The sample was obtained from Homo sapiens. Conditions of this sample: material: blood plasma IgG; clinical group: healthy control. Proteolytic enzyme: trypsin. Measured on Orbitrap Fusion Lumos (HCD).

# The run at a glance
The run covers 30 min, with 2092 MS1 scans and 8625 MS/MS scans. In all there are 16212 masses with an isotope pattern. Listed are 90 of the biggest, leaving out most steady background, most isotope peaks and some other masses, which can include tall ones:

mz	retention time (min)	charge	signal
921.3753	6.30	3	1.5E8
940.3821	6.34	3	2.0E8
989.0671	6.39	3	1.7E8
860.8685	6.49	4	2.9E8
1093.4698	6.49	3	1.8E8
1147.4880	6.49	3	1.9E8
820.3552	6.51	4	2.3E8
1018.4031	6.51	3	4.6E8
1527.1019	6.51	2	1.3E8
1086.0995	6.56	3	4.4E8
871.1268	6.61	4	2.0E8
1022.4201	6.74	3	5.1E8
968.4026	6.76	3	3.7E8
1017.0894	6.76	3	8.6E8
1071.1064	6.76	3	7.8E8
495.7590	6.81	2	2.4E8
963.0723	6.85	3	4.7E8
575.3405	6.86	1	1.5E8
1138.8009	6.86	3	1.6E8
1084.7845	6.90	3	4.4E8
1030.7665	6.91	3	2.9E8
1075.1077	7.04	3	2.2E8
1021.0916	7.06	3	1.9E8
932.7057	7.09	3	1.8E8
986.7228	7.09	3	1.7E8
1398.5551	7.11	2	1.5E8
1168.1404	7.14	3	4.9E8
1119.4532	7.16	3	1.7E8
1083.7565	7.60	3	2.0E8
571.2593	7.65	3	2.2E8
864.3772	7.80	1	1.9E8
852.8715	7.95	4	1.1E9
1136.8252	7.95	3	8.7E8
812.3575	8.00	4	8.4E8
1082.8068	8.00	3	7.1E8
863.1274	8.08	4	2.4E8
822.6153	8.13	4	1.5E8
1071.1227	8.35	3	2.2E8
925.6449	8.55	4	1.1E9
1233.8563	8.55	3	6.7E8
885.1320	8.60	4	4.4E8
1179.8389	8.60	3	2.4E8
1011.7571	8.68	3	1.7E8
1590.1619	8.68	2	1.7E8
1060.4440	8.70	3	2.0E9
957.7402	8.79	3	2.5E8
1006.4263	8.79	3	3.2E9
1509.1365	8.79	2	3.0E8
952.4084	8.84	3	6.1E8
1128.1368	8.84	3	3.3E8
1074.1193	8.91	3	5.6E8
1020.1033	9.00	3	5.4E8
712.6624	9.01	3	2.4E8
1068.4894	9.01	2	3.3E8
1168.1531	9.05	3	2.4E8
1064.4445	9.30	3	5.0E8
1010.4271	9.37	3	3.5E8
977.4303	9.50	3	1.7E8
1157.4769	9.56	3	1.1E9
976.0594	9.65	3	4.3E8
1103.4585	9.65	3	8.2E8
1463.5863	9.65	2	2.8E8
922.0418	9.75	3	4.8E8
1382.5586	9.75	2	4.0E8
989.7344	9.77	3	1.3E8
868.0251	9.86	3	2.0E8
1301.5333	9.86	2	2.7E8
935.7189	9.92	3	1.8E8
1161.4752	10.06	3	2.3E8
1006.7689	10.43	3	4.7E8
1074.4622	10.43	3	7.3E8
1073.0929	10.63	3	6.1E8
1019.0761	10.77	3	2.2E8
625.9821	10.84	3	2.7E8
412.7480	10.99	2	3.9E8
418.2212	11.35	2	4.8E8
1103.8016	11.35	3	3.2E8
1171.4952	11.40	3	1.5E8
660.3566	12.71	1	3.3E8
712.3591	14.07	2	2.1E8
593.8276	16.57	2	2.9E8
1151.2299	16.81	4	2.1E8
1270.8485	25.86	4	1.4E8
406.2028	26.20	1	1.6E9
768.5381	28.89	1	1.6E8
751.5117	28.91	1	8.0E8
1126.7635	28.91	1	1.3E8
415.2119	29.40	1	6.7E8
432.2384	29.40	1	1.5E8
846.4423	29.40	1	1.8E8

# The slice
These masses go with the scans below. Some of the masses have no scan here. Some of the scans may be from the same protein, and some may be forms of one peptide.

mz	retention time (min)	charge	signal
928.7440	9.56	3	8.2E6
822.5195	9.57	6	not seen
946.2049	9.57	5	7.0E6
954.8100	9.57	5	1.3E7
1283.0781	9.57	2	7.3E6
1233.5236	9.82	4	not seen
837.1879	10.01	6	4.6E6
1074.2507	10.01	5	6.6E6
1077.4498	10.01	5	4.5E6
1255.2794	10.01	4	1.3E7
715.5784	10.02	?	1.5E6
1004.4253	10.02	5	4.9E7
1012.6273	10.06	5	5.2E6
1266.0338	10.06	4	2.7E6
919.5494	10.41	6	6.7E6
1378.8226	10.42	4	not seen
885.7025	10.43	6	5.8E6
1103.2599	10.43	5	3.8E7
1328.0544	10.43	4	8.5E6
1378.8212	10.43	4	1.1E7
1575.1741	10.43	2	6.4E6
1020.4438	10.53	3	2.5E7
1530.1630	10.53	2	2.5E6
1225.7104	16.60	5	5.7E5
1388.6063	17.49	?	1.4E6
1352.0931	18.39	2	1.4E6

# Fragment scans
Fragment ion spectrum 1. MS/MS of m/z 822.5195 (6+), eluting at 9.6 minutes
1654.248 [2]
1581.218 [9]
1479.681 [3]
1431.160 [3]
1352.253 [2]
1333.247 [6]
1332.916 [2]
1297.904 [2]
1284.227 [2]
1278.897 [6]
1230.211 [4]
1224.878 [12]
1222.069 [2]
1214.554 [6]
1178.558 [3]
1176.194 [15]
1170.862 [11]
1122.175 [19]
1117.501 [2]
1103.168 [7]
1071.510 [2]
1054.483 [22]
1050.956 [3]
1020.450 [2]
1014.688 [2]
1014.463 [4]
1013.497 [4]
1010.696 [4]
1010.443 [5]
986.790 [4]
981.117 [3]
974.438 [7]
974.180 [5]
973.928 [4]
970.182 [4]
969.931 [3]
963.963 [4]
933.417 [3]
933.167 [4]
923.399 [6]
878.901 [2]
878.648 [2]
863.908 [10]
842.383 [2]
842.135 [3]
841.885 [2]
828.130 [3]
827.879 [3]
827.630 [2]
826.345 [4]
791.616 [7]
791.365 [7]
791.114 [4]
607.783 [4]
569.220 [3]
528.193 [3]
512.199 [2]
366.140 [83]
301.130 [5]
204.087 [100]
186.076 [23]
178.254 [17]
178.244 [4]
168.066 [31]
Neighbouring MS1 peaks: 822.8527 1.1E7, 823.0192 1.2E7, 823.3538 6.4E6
Marked peaks:
m/z 204.09: oxonium HexNAc
m/z 366.14: oxonium HexHexNAc
m/z 168.07: oxonium HexNAc-2H2O
m/z 186.08: oxonium HexNAc-H2O
m/z 1054.48: Y1+++
m/z 1122.18: Y2+++
m/z 1176.19: Y3+++
m/z 1170.86: Y2+Fuc+++
m/z 863.91: y14++
m/z 1581.22: Y1++
m/z 791.37: Y1++++ M+1
m/z 1103.17: Y1+Fuc+++
m/z 791.62: Y1++++ M+2
m/z 923.40: y7
m/z 1214.55: y10
m/z 301.13: b2
m/z 1230.21: Y4+++
m/z 791.11: Y1++++
m/z 986.79: Y0+++
m/z 607.78: y10++
m/z 1013.50: y17++
m/z 963.96: y16++
m/z 826.35: y6
m/z 528.19: oxonium Hex2HexNAc
m/z 827.88: Y1+Fuc++++ M+1
m/z 842.14: Y2++++ M+1
m/z 828.13: Y1+Fuc++++ M+2
m/z 1479.68: Y0++
m/z 1178.56: y20++
m/z 827.63: Y1+Fuc++++
m/z 842.38: Y2++++ M+2
m/z 1654.25: Y1+Fuc++
m/z 1284.23: Y5+++
m/z 1020.45: y8
m/z 1117.50: y9
m/z 512.20: oxonium HexHexNAcFuc
m/z 841.89: Y2++++
m/z 1222.07: y21++
Peptide call: HYTN(+1971.72)SSQDVTVPC(+57.02)RVPPPPPC(+57.02)C(+57.02)HPR
Reliability: probable, 90%

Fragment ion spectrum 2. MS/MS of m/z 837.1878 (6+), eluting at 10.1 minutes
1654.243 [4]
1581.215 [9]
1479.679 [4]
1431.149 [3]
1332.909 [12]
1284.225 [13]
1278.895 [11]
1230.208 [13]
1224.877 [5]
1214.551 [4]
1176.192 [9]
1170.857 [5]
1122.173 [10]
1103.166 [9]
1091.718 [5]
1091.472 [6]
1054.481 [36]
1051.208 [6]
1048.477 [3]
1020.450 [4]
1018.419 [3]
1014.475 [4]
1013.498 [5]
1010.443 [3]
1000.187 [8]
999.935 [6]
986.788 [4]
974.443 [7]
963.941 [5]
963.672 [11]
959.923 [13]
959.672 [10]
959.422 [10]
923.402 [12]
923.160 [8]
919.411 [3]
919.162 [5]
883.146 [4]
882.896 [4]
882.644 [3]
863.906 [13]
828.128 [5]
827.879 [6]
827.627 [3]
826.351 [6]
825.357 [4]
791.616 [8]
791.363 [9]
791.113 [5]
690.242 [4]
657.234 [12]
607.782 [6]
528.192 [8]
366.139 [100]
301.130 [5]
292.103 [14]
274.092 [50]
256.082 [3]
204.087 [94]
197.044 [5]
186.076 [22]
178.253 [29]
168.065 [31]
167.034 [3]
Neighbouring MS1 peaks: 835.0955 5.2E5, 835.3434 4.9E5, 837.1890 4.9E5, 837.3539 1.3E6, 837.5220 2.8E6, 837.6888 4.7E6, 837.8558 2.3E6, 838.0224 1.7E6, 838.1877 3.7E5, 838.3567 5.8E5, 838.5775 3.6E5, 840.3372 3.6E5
Marked peaks:
m/z 366.14: oxonium HexHexNAc
m/z 204.09: oxonium HexNAc
m/z 274.09: oxonium NeuAc-H2O
m/z 1054.48: Y1+++
m/z 168.07: oxonium HexNAc-2H2O
m/z 186.08: oxonium HexNAc-H2O
m/z 292.10: oxonium NeuAc
m/z 1284.23: Y5+++
m/z 863.91: y14++
m/z 1230.21: Y4+++
m/z 923.40: y7
m/z 657.23: oxonium HexHexNAcNeuAc
m/z 1122.17: Y2+++
m/z 1581.22: Y1++
m/z 791.36: Y1++++ M+1
m/z 1176.19: Y3+++
m/z 1103.17: Y1+Fuc+++
m/z 528.19: oxonium Hex2HexNAc
m/z 791.62: Y1++++ M+2
m/z 826.35: y6
m/z 827.88: Y1+Fuc++++ M+1
m/z 607.78: y10++
m/z 828.13: Y1+Fuc++++ M+2
m/z 301.13: b2
m/z 791.11: Y1++++
m/z 1013.50: y17++
m/z 1170.86: Y2+Fuc+++
m/z 986.79: Y0+++
m/z 1020.45: y8
m/z 1214.55: y10
m/z 1654.24: Y1+Fuc++
m/z 1479.68: Y0++
m/z 827.63: Y1+Fuc++++
Peptide call: HYTN(+2059.73)SSQDVTVPC(+57.02)RVPPPPPC(+57.02)C(+57.02)HPR
Reliability: probable, 90%

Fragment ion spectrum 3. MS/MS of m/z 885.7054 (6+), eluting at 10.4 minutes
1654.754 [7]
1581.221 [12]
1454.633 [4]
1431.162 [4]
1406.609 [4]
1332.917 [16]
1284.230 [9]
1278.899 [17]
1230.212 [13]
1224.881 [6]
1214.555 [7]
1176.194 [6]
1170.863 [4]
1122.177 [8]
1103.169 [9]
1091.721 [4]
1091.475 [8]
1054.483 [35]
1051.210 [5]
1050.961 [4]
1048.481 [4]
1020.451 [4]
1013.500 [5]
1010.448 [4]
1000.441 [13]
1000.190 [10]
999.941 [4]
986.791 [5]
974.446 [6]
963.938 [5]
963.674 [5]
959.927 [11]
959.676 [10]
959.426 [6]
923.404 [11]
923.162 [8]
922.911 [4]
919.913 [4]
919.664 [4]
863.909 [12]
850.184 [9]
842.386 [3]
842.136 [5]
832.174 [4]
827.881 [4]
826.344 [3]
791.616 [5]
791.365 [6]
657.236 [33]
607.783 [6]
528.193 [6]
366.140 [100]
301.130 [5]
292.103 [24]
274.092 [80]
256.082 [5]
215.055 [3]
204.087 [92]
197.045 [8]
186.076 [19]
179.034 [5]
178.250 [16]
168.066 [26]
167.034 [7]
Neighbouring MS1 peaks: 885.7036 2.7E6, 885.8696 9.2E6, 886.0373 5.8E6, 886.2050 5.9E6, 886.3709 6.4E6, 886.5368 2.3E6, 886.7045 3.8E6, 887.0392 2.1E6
Marked peaks:
m/z 366.14: oxonium HexHexNAc
m/z 204.09: oxonium HexNAc
m/z 274.09: oxonium NeuAc-H2O
m/z 1054.48: Y1+++
m/z 657.24: oxonium HexHexNAcNeuAc
m/z 168.07: oxonium HexNAc-2H2O
m/z 292.10: oxonium NeuAc
m/z 186.08: oxonium HexNAc-H2O
m/z 1230.21: Y4+++
m/z 863.91: y14++
m/z 1581.22: Y1++
m/z 923.40: y7
m/z 1284.23: Y5+++
m/z 1103.17: Y1+Fuc+++
m/z 1122.18: Y2+++
m/z 923.16: Y4++++ M+1
m/z 1214.56: y10
m/z 1176.19: Y3+++
m/z 607.78: y10++
m/z 528.19: oxonium Hex2HexNAc
m/z 301.13: b2
m/z 1013.50: y17++
m/z 986.79: Y0+++
m/z 1170.86: Y2+Fuc+++
m/z 922.91: Y4++++
m/z 1020.45: y8
m/z 826.34: y6
Peptide call: HYTN(+2350.83)SSQDVTVPC(+57.02)RVPPPPPC(+57.02)C(+57.02)HPR
Reliability: probable, 90%

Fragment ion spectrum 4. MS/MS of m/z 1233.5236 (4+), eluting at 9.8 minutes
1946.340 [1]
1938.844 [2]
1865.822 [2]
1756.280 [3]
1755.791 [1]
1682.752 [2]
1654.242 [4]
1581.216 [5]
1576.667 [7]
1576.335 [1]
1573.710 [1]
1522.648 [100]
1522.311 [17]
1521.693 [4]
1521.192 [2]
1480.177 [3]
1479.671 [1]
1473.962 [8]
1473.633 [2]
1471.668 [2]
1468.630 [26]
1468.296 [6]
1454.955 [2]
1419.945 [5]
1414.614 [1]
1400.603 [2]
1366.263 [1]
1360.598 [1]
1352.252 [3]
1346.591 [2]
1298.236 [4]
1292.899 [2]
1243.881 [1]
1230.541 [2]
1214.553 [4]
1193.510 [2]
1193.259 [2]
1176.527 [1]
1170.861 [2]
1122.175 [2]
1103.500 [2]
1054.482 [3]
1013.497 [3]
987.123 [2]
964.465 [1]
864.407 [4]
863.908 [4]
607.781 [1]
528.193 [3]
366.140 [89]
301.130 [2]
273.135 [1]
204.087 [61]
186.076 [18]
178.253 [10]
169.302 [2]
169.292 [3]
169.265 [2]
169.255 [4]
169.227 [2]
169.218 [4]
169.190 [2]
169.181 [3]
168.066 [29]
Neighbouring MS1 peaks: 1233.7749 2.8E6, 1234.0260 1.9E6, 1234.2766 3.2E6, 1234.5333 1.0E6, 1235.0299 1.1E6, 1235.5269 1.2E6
Marked peaks: -
Peptide call: not identified

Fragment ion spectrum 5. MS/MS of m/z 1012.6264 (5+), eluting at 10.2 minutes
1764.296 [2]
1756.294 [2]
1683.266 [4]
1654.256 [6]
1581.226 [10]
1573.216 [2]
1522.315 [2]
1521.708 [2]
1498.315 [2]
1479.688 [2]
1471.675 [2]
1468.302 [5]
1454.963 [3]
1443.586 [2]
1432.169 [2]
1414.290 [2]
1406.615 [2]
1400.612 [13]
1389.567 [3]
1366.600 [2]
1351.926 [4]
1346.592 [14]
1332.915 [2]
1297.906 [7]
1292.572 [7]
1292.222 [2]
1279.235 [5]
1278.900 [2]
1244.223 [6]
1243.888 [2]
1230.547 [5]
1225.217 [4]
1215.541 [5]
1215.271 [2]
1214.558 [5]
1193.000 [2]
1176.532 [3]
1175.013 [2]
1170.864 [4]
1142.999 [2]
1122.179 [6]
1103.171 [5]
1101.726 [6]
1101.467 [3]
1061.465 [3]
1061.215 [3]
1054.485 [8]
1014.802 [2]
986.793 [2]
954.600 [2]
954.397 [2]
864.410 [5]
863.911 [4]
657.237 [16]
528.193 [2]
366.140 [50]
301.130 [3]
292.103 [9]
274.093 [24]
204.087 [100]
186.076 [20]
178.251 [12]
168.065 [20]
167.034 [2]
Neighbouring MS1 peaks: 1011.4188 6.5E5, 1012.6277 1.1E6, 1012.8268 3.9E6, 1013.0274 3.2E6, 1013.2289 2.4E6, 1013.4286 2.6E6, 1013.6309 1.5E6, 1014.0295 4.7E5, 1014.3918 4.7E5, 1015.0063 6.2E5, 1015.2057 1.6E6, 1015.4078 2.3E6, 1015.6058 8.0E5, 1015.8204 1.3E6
Marked peaks: -
Peptide call: unidentified

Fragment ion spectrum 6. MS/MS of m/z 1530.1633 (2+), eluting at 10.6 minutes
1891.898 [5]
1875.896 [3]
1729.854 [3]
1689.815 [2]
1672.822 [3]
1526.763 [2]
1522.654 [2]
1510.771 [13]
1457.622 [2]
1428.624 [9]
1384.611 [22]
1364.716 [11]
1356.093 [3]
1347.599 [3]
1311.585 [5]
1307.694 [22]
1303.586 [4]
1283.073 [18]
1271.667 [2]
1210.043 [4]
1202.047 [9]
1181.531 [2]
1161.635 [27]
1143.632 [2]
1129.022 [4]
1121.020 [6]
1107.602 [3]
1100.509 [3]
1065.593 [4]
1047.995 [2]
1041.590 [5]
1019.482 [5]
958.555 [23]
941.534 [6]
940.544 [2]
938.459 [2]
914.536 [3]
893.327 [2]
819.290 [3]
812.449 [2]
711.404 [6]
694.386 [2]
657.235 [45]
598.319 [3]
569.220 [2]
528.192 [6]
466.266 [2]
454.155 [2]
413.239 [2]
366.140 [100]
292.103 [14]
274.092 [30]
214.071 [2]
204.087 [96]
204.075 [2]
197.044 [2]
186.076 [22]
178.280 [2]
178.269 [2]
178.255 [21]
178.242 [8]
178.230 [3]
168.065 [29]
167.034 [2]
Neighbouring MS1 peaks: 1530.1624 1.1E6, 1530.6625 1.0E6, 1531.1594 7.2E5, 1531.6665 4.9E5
Marked peaks:
m/z 366.14: oxonium HexHexNAc
m/z 204.09: oxonium HexNAc
m/z 657.24: oxonium HexHexNAcNeuAc
m/z 274.09: oxonium NeuAc-H2O
m/z 168.07: oxonium HexNAc-2H2O
m/z 1161.64: Y1
m/z 958.56: Y0
m/z 186.08: oxonium HexNAc-H2O
m/z 1307.69: Y1+Fuc
m/z 292.10: oxonium NeuAc
m/z 1510.77: Y2+Fuc
m/z 1364.72: Y2
m/z 711.40: b7
m/z 528.19: oxonium Hex2HexNAc
m/z 598.32: b6
m/z 466.27: b5-H2O
m/z 1526.76: Y3
m/z 413.24: b4
m/z 694.39: b7-NH3
m/z 812.45: b8
Peptide call: TPLTAN(+2100.76)ITK
Reliability: probable, 90%

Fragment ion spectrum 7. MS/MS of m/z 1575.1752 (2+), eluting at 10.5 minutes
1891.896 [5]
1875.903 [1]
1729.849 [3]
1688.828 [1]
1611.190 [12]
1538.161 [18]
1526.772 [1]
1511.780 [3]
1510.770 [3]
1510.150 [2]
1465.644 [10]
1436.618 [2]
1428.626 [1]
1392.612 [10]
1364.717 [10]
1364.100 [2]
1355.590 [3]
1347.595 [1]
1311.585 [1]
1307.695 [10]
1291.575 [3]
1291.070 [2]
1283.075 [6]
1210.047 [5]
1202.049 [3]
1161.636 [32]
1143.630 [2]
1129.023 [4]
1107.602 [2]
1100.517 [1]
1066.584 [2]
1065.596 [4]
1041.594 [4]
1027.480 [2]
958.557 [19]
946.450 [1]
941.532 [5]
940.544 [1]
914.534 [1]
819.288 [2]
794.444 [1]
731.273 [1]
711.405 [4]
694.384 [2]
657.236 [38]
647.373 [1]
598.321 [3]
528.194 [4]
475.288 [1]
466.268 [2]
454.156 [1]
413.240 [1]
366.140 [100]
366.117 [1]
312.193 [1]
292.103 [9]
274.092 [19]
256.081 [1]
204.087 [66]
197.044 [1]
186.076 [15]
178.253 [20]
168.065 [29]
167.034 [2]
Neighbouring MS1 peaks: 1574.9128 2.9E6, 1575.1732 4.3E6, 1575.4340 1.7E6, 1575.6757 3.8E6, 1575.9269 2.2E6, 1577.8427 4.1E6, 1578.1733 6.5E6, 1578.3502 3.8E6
Marked peaks:
m/z 366.14: oxonium HexHexNAc
m/z 204.09: oxonium HexNAc
m/z 657.24: oxonium HexHexNAcNeuAc
m/z 1161.64: Y1
m/z 168.07: oxonium HexNAc-2H2O
m/z 958.56: Y0
m/z 274.09: oxonium NeuAc-H2O
m/z 186.08: oxonium HexNAc-H2O
m/z 1364.72: Y2
m/z 1307.70: Y1+Fuc
m/z 292.10: oxonium NeuAc
m/z 711.41: b7
m/z 528.19: oxonium Hex2HexNAc
m/z 1511.78: Y2+Fuc M+1
m/z 1510.77: Y2+Fuc
m/z 598.32: b6
m/z 694.38: b7-NH3
m/z 466.27: b5-H2O
m/z 413.24: b4
m/z 1688.83: Y4
m/z 1526.77: Y3
m/z 794.44: b8-H2O
m/z 475.29: y4
m/z 312.19: b3
m/z 647.37: y6
Peptide call: TPLTAN(+2188.78)ITK at M+2
Reliability: probable, 90%

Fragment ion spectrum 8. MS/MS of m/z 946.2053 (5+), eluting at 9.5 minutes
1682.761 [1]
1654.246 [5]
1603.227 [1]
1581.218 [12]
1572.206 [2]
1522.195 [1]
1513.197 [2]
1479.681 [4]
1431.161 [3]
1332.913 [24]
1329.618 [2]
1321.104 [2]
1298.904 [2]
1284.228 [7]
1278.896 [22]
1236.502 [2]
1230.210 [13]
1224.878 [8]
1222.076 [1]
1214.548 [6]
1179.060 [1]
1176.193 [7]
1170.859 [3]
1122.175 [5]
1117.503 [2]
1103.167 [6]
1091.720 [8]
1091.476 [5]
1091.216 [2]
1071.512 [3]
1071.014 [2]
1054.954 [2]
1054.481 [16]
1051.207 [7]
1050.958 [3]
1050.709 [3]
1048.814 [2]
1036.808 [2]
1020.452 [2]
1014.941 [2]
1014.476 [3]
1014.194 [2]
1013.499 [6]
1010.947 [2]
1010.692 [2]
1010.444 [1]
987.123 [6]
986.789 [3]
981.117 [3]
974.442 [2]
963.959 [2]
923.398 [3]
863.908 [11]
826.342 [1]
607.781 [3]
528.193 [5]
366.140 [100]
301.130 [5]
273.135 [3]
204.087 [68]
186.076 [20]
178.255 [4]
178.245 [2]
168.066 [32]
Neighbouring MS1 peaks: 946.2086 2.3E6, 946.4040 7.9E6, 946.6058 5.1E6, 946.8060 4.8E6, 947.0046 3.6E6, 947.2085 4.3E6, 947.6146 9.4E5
Marked peaks:
m/z 366.14: oxonium HexHexNAc
m/z 204.09: oxonium HexNAc
m/z 168.07: oxonium HexNAc-2H2O
m/z 186.08: oxonium HexNAc-H2O
m/z 1054.48: Y1+++
m/z 1230.21: Y4+++
m/z 1581.22: Y1++
m/z 863.91: y14++
m/z 1284.23: Y5+++
m/z 1176.19: Y3+++
m/z 987.12: Y0+++ M+1
m/z 1103.17: Y1+Fuc+++
m/z 1214.55: y10
m/z 1013.50: y17++
m/z 528.19: oxonium Hex2HexNAc
m/z 1654.25: Y1+Fuc++
m/z 1122.18: Y2+++
m/z 301.13: b2
m/z 1479.68: Y0++
m/z 1170.86: Y2+Fuc+++
m/z 607.78: y10++
m/z 273.14: a2
m/z 986.79: Y0+++
m/z 923.40: y7
m/z 1071.51: y18++ M+1
m/z 1020.45: y8
m/z 963.96: y16++
m/z 1117.50: y9
m/z 1071.01: y18++
m/z 1329.62: b12
m/z 1321.10: y23-NH3++
m/z 1222.08: y21++
m/z 826.34: y6
m/z 1682.76: Y2++
Peptide call: HYTN(+1768.64)SSQDVTVPC(+57.02)RVPPPPPC(+57.02)C(+57.02)HPR
Reliability: probable, 90%

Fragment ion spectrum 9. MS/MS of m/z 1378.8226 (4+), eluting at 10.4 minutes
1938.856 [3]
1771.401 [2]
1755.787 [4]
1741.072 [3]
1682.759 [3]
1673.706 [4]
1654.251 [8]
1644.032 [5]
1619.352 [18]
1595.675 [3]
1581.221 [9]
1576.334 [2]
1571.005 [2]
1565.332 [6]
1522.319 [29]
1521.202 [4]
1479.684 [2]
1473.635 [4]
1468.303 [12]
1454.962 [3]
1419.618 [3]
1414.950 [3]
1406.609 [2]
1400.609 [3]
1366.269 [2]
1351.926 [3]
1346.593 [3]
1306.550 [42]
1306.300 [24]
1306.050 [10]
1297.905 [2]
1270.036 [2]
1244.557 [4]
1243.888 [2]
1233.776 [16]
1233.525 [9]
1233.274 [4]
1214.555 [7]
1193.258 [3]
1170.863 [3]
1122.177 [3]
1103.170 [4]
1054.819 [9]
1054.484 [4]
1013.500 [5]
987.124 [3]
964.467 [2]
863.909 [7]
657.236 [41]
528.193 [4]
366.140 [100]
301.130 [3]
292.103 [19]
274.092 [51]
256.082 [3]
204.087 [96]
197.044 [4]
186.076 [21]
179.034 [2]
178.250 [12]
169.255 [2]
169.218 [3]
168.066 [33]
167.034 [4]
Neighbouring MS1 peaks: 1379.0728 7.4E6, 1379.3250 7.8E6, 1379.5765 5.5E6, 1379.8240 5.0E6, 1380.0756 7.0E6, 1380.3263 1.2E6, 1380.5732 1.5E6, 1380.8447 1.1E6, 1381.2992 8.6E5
Marked peaks: -
Peptide call: no reliable match

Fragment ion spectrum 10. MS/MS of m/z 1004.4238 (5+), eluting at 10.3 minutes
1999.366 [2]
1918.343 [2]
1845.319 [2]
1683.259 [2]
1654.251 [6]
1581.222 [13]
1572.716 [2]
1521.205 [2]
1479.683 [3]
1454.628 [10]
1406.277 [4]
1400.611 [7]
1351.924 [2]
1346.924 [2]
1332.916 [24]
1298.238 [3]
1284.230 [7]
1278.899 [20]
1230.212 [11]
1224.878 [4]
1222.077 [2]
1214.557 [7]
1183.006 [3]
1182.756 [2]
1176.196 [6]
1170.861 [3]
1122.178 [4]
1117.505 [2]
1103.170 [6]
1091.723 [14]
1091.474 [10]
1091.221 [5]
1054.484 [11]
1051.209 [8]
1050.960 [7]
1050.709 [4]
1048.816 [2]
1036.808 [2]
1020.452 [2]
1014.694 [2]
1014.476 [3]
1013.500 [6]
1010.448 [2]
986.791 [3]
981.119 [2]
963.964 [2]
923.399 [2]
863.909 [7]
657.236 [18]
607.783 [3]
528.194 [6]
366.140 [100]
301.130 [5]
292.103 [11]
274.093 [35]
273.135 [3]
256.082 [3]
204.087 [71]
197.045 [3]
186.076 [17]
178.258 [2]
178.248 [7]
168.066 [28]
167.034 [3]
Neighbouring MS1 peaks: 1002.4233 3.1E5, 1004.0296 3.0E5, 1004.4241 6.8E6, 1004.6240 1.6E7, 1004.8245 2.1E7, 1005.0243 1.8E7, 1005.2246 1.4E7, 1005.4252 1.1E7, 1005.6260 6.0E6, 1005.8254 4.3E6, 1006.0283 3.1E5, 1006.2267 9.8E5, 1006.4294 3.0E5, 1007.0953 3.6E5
Marked peaks:
m/z 366.14: oxonium HexHexNAc
m/z 204.09: oxonium HexNAc
m/z 274.09: oxonium NeuAc-H2O
m/z 168.07: oxonium HexNAc-2H2O
m/z 657.24: oxonium HexHexNAcNeuAc
m/z 186.08: oxonium HexNAc-H2O
m/z 1581.22: Y1++
m/z 1054.48: Y1+++
m/z 292.10: oxonium NeuAc
m/z 1230.21: Y4+++
m/z 1284.23: Y5+++
m/z 863.91: y14++
m/z 1214.56: y10
m/z 1103.17: Y1+Fuc+++
m/z 1654.25: Y1+Fuc++
m/z 1013.50: y17++
m/z 528.19: oxonium Hex2HexNAc
m/z 1176.20: Y3+++
m/z 301.13: b2
m/z 1122.18: Y2+++
m/z 1479.68: Y0++
m/z 986.79: Y0+++
m/z 1170.86: Y2+Fuc+++
m/z 607.78: y10++
m/z 273.14: a2
m/z 923.40: y7
m/z 1020.45: y8
m/z 963.96: y16++
m/z 1117.51: y9
m/z 1222.08: y21++
Peptide call: HYTN(+2059.73)SSQDVTVPC(+57.02)RVPPPPPC(+57.02)C(+57.02)HPR
Reliability: probable, 90%

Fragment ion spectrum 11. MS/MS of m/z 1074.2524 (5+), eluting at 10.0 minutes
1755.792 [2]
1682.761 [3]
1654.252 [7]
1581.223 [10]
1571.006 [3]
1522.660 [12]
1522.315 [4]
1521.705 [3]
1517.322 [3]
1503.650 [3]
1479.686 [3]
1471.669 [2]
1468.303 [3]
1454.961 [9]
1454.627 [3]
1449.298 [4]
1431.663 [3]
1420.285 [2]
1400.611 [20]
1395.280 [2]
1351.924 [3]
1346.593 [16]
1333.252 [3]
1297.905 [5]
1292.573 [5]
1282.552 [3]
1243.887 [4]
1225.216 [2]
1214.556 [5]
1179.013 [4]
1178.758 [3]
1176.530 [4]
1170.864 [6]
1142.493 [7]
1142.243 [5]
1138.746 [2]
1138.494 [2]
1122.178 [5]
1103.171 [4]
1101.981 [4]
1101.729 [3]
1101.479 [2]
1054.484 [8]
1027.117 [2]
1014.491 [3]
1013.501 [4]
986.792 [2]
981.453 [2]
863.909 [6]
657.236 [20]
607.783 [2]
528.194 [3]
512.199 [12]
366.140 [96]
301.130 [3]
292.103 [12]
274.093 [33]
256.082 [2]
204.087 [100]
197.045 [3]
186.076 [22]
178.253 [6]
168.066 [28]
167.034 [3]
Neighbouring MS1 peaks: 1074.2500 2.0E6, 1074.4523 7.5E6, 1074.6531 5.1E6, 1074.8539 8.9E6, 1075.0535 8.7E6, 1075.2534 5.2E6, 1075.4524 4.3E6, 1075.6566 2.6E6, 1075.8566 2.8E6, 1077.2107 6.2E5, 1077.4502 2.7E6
Marked peaks: -
Peptide call: unknown

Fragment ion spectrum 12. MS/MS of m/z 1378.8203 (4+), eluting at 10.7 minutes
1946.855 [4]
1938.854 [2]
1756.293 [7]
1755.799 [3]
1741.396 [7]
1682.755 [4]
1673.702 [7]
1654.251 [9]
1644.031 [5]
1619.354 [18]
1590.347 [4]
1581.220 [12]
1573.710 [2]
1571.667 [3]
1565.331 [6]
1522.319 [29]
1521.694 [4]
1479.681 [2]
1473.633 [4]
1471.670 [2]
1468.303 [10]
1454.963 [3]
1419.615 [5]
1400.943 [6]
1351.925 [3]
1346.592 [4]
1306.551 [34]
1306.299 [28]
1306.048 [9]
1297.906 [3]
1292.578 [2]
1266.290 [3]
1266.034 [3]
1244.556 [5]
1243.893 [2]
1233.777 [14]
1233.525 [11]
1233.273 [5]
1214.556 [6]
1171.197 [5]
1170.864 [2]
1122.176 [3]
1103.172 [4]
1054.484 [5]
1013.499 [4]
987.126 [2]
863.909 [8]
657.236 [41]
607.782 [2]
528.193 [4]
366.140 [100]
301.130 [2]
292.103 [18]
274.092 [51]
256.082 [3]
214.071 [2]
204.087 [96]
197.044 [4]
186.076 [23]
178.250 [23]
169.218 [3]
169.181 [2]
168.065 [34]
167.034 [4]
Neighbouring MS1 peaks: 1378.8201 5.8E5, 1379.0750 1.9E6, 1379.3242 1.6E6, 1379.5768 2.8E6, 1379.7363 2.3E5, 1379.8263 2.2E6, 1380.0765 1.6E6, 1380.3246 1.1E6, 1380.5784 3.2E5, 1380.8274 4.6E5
Marked peaks: -
Peptide call: not identified

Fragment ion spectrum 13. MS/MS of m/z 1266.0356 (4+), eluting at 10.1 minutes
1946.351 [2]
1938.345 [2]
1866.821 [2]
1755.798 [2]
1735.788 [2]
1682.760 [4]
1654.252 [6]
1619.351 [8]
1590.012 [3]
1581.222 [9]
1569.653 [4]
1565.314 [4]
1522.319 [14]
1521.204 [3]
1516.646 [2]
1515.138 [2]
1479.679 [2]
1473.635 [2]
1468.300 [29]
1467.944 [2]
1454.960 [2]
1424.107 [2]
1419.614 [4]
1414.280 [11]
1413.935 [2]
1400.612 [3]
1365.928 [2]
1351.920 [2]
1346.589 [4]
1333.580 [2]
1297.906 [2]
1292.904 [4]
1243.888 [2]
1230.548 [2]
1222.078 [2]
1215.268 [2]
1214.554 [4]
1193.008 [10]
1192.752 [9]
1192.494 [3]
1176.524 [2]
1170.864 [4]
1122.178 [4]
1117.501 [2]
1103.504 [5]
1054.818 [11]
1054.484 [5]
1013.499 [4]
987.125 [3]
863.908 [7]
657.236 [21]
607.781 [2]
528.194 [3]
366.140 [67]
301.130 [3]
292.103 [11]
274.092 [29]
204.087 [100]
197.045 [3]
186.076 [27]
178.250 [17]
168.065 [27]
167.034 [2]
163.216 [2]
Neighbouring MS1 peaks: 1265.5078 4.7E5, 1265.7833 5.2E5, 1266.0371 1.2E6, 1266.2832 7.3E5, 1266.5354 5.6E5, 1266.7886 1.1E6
Marked peaks:
m/z 204.09: oxonium HexNAc
m/z 366.14: oxonium HexHexNAc
m/z 274.09: oxonium NeuAc-H2O
m/z 186.08: oxonium HexNAc-H2O
m/z 168.07: oxonium HexNAc-2H2O
m/z 657.24: oxonium HexHexNAcNeuAc
m/z 292.10: oxonium NeuAc
m/z 1054.82: Y1+++ M+1
m/z 1581.22: Y1++
m/z 863.91: y14++
m/z 1654.25: Y1+Fuc++
m/z 1054.48: Y1+++
m/z 1214.55: y10
m/z 1122.18: Y2+++
m/z 1682.76: Y2++
m/z 1170.86: Y2+Fuc+++
m/z 1013.50: y17++
m/z 528.19: oxonium Hex2HexNAc
m/z 301.13: b2
m/z 1755.80: Y2+Fuc++
m/z 1117.50: y9
m/z 607.78: y10++
m/z 1479.68: Y0++
m/z 1222.08: y21++
Peptide call: HYTN(+2100.76)SSQDVTVPC(+57.02)RVPPPPPC(+57.02)C(+57.02)HPR at M+2
Reliability: probable, 90%

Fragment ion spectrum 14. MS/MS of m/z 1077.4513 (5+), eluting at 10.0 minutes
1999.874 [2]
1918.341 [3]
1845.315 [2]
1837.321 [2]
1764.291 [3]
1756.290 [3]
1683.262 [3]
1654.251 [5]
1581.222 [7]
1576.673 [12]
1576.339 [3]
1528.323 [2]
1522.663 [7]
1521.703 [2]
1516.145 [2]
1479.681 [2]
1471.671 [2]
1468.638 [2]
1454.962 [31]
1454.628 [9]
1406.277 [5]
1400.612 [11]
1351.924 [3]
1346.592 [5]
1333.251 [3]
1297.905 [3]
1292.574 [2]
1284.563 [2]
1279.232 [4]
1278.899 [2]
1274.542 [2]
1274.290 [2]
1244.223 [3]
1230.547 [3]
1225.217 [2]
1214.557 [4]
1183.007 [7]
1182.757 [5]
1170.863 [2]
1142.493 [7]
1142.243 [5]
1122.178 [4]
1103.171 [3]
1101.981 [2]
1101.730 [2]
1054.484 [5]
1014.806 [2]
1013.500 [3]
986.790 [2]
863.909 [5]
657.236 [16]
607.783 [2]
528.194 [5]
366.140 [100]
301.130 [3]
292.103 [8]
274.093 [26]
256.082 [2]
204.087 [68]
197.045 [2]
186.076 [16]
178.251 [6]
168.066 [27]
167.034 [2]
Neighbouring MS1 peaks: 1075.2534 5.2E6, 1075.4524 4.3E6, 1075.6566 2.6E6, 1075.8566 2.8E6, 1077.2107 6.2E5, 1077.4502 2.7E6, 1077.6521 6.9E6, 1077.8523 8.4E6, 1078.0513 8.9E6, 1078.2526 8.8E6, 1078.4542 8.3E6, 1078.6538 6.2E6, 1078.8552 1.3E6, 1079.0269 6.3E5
Marked peaks: -
Peptide call: unidentified

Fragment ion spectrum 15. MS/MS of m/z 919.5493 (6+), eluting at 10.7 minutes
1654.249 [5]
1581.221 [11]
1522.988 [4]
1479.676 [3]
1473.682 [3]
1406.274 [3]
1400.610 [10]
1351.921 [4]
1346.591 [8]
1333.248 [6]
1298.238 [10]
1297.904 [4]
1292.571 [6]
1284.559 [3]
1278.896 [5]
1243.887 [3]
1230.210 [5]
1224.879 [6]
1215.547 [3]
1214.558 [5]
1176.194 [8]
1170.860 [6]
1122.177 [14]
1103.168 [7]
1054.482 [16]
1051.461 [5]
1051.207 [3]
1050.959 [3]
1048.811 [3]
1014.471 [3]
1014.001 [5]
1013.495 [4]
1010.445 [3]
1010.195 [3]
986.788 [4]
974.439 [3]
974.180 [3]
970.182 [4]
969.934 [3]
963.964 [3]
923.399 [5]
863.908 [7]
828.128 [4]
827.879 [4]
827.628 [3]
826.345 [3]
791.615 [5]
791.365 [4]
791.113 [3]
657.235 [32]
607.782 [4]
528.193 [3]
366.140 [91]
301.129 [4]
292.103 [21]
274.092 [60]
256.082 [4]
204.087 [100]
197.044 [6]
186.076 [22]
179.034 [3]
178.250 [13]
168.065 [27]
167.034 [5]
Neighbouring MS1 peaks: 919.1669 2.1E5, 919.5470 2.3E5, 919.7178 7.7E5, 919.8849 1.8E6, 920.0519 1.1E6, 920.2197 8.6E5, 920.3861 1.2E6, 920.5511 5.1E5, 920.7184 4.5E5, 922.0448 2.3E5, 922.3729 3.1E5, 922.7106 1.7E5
Marked peaks:
m/z 204.09: oxonium HexNAc
m/z 366.14: oxonium HexHexNAc
m/z 274.09: oxonium NeuAc-H2O
m/z 657.24: oxonium HexHexNAcNeuAc
m/z 168.07: oxonium HexNAc-2H2O
m/z 186.08: oxonium HexNAc-H2O
m/z 292.10: oxonium NeuAc
m/z 1054.48: Y1+++
m/z 1122.18: Y2+++
m/z 1581.22: Y1++
m/z 1176.19: Y3+++
m/z 863.91: y14++
m/z 1103.17: Y1+Fuc+++
m/z 1170.86: Y2+Fuc+++
m/z 791.62: Y1++++ M+2
m/z 1230.21: Y4+++
m/z 1654.25: Y1+Fuc++
m/z 1014.00: y17++ M+1
m/z 1214.56: y10
m/z 923.40: y7
m/z 827.88: Y1+Fuc++++ M+1
m/z 791.37: Y1++++ M+1
m/z 828.13: Y1+Fuc++++ M+2
m/z 607.78: y10++
m/z 301.13: b2
m/z 986.79: Y0+++
m/z 1013.50: y17++
m/z 528.19: oxonium Hex2HexNAc
m/z 1479.68: Y0++
m/z 826.35: y6
m/z 827.63: Y1+Fuc++++
m/z 791.11: Y1++++
m/z 963.96: y16++
Peptide call: HYTN(+2553.91)SSQDVTVPC(+57.02)RVPPPPPC(+57.02)C(+57.02)HPR
Reliability: probable, 90%

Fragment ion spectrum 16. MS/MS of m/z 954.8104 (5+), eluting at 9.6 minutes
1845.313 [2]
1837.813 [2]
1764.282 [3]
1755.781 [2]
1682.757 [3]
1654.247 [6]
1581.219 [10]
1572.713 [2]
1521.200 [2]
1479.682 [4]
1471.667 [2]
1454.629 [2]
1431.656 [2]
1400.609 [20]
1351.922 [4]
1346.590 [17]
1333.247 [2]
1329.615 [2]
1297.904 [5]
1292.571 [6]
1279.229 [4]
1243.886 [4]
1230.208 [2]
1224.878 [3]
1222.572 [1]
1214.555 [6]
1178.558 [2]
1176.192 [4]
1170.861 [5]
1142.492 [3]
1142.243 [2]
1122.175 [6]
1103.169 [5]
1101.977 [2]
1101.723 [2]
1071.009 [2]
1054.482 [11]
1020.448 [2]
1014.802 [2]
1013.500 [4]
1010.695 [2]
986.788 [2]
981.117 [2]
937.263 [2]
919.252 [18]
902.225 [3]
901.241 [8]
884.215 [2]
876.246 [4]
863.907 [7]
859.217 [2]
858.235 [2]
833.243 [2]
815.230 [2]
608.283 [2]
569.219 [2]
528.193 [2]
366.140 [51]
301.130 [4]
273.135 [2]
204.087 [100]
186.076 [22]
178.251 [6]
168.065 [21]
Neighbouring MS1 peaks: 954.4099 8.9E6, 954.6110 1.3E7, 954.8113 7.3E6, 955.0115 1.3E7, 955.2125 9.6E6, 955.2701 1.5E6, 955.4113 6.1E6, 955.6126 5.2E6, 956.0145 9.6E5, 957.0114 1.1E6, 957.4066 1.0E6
Marked peaks:
m/z 204.09: oxonium HexNAc
m/z 366.14: oxonium HexHexNAc
m/z 186.08: oxonium HexNAc-H2O
m/z 168.07: oxonium HexNAc-2H2O
m/z 1054.48: Y1+++
m/z 1581.22: Y1++
m/z 863.91: y14++
m/z 1122.18: Y2+++
m/z 1214.56: y10
m/z 1654.25: Y1+Fuc++
m/z 1170.86: Y2+Fuc+++
m/z 1103.17: Y1+Fuc+++
m/z 301.13: b2
m/z 1013.50: y17++
m/z 1479.68: Y0++
m/z 1176.19: Y3+++
m/z 1682.76: Y2++
m/z 986.79: Y0+++
m/z 273.14: a2
m/z 528.19: oxonium Hex2HexNAc
m/z 1230.21: Y4+++
m/z 1755.78: Y2+Fuc++
m/z 1178.56: y20++
m/z 1020.45: y8
m/z 1071.01: y18++
m/z 1329.62: b12
Peptide call: HYTN(+1809.67)SSQDVTVPC(+57.02)RVPPPPPC(+57.02)C(+57.02)HPR at M+2
Reliability: probable, 90%

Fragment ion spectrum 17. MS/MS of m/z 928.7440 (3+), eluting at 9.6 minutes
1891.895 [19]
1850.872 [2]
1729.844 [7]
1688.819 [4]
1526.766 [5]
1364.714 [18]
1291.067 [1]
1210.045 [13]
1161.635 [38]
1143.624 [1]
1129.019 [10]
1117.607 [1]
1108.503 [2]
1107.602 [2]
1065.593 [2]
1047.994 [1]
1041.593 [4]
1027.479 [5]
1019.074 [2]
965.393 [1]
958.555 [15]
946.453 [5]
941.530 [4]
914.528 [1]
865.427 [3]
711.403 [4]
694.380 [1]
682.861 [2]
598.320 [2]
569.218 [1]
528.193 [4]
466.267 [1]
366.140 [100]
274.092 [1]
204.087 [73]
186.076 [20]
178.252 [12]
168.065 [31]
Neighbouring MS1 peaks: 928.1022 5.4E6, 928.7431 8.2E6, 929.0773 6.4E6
Marked peaks:
m/z 366.14: oxonium HexHexNAc
m/z 204.09: oxonium HexNAc
m/z 1161.64: Y1
m/z 168.07: oxonium HexNAc-2H2O
m/z 186.08: oxonium HexNAc-H2O
m/z 1364.71: Y2
m/z 958.56: Y0
m/z 1526.77: Y3
m/z 1688.82: Y4
m/z 528.19: oxonium Hex2HexNAc
m/z 711.40: b7
m/z 682.86: Y2++
m/z 1850.87: Y5
m/z 598.32: b6
m/z 694.38: b7-NH3
m/z 466.27: b5-H2O
Peptide call: TPLTAN(+1825.66)ITK
Reliability: probable, 90%

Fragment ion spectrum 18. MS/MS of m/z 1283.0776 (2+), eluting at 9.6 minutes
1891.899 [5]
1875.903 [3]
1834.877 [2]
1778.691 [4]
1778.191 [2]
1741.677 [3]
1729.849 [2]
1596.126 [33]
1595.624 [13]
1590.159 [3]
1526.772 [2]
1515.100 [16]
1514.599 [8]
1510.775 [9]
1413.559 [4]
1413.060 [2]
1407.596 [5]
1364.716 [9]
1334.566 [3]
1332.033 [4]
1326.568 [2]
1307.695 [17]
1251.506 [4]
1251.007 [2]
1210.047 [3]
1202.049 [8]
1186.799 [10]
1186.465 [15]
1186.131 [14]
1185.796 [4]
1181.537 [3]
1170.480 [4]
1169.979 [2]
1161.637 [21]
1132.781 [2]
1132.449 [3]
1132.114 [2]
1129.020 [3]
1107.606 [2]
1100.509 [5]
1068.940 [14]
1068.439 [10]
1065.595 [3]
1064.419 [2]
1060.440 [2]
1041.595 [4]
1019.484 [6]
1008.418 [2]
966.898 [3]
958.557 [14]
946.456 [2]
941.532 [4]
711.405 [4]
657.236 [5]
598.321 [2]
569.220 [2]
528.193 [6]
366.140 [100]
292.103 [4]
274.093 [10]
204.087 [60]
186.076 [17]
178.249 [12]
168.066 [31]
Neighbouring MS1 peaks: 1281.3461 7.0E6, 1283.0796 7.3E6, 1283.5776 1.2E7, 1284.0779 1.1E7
Marked peaks:
m/z 366.14: oxonium HexHexNAc
m/z 204.09: oxonium HexNAc
m/z 168.07: oxonium HexNAc-2H2O
m/z 1161.64: Y1
m/z 186.08: oxonium HexNAc-H2O
m/z 1307.70: Y1+Fuc
m/z 958.56: Y0
m/z 1364.72: Y2
m/z 1510.78: Y2+Fuc
m/z 528.19: oxonium Hex2HexNAc
m/z 711.41: b7
m/z 598.32: b6
m/z 1526.77: Y3
Peptide call: TPLTANITK, glycosylated (about 1607 Da of glycan, composition uncertain)
Reliability: probable, 90%

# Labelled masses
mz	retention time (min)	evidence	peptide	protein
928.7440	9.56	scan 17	TPLTAN(+1825.66)ITK	Immunoglobulin alpha-2 heavy chain (P0DOX2) (or a close relative)
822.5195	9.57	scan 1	HYTN(+1971.72)SSQDVTVPC(+57.02)RVPPPPPC(+57.02)C(+57.02)HPR	Immunoglobulin alpha-2 heavy chain (P0DOX2) (or a close relative)
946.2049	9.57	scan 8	HYTN(+1768.64)SSQDVTVPC(+57.02)RVPPPPPC(+57.02)C(+57.02)HPR	Immunoglobulin alpha-2 heavy chain (P0DOX2) (or a close relative)
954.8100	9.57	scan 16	HYTN(+1809.67)SSQDVTVPC(+57.02)RVPPPPPC(+57.02)C(+57.02)HPR at M+2	Immunoglobulin alpha-2 heavy chain (P0DOX2) (or a close relative)
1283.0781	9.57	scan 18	TPLTANITK plus an N-glycan near 1607 Da; its composition is open	Immunoglobulin alpha-2 heavy chain (P0DOX2) (or a close relative)
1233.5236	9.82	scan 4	unknown	-
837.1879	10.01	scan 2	HYTN(+2059.73)SSQDVTVPC(+57.02)RVPPPPPC(+57.02)C(+57.02)HPR	Immunoglobulin alpha-2 heavy chain (P0DOX2) (or a close relative)
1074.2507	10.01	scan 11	unknown	-
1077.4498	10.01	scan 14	unknown	-
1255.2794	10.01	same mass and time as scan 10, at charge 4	HYTN(+2059.73)SSQDVTVPC(+57.02)RVPPPPPC(+57.02)C(+57.02)HPR	Immunoglobulin alpha-2 heavy chain (P0DOX2) (or a close relative)
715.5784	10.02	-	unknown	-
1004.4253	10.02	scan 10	HYTN(+2059.73)SSQDVTVPC(+57.02)RVPPPPPC(+57.02)C(+57.02)HPR	Immunoglobulin alpha-2 heavy chain (P0DOX2) (or a close relative)
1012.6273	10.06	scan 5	unknown	-
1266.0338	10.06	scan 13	HYTN(+2100.76)SSQDVTVPC(+57.02)RVPPPPPC(+57.02)C(+57.02)HPR at M+2	Immunoglobulin alpha-2 heavy chain (P0DOX2) (or a close relative)
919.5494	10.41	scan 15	HYTN(+2553.91)SSQDVTVPC(+57.02)RVPPPPPC(+57.02)C(+57.02)HPR	Immunoglobulin alpha-2 heavy chain (P0DOX2) (or a close relative)
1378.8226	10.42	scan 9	unknown	-
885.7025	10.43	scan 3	HYTN(+2350.83)SSQDVTVPC(+57.02)RVPPPPPC(+57.02)C(+57.02)HPR	Immunoglobulin alpha-2 heavy chain (P0DOX2) (or a close relative)
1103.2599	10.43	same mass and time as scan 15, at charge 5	HYTN(+2553.91)SSQDVTVPC(+57.02)RVPPPPPC(+57.02)C(+57.02)HPR	Immunoglobulin alpha-2 heavy chain (P0DOX2) (or a close relative)
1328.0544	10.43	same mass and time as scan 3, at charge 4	HYTN(+2350.83)SSQDVTVPC(+57.02)RVPPPPPC(+57.02)C(+57.02)HPR	Immunoglobulin alpha-2 heavy chain (P0DOX2) (or a close relative)
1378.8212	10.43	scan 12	unknown	-
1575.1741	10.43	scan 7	TPLTAN(+2188.78)ITK at M+2	Immunoglobulin alpha-2 heavy chain (P0DOX2) (or a close relative)
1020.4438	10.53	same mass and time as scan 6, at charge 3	TPLTAN(+2100.76)ITK	Immunoglobulin alpha-2 heavy chain (P0DOX2) (or a close relative)
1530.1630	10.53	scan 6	TPLTAN(+2100.76)ITK	Immunoglobulin alpha-2 heavy chain (P0DOX2) (or a close relative)
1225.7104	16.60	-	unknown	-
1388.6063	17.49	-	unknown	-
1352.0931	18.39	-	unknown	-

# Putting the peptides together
- Scans 1, 2, 3, 6, 7, 8, 10, 13, 15, 16, 17 and 18: 2 peptides of Immunoglobulin alpha-2 heavy chain (P0DOX2). These scans cover residues 204-228 and 315-323 of its 455 residues. Each could also come from a close relative.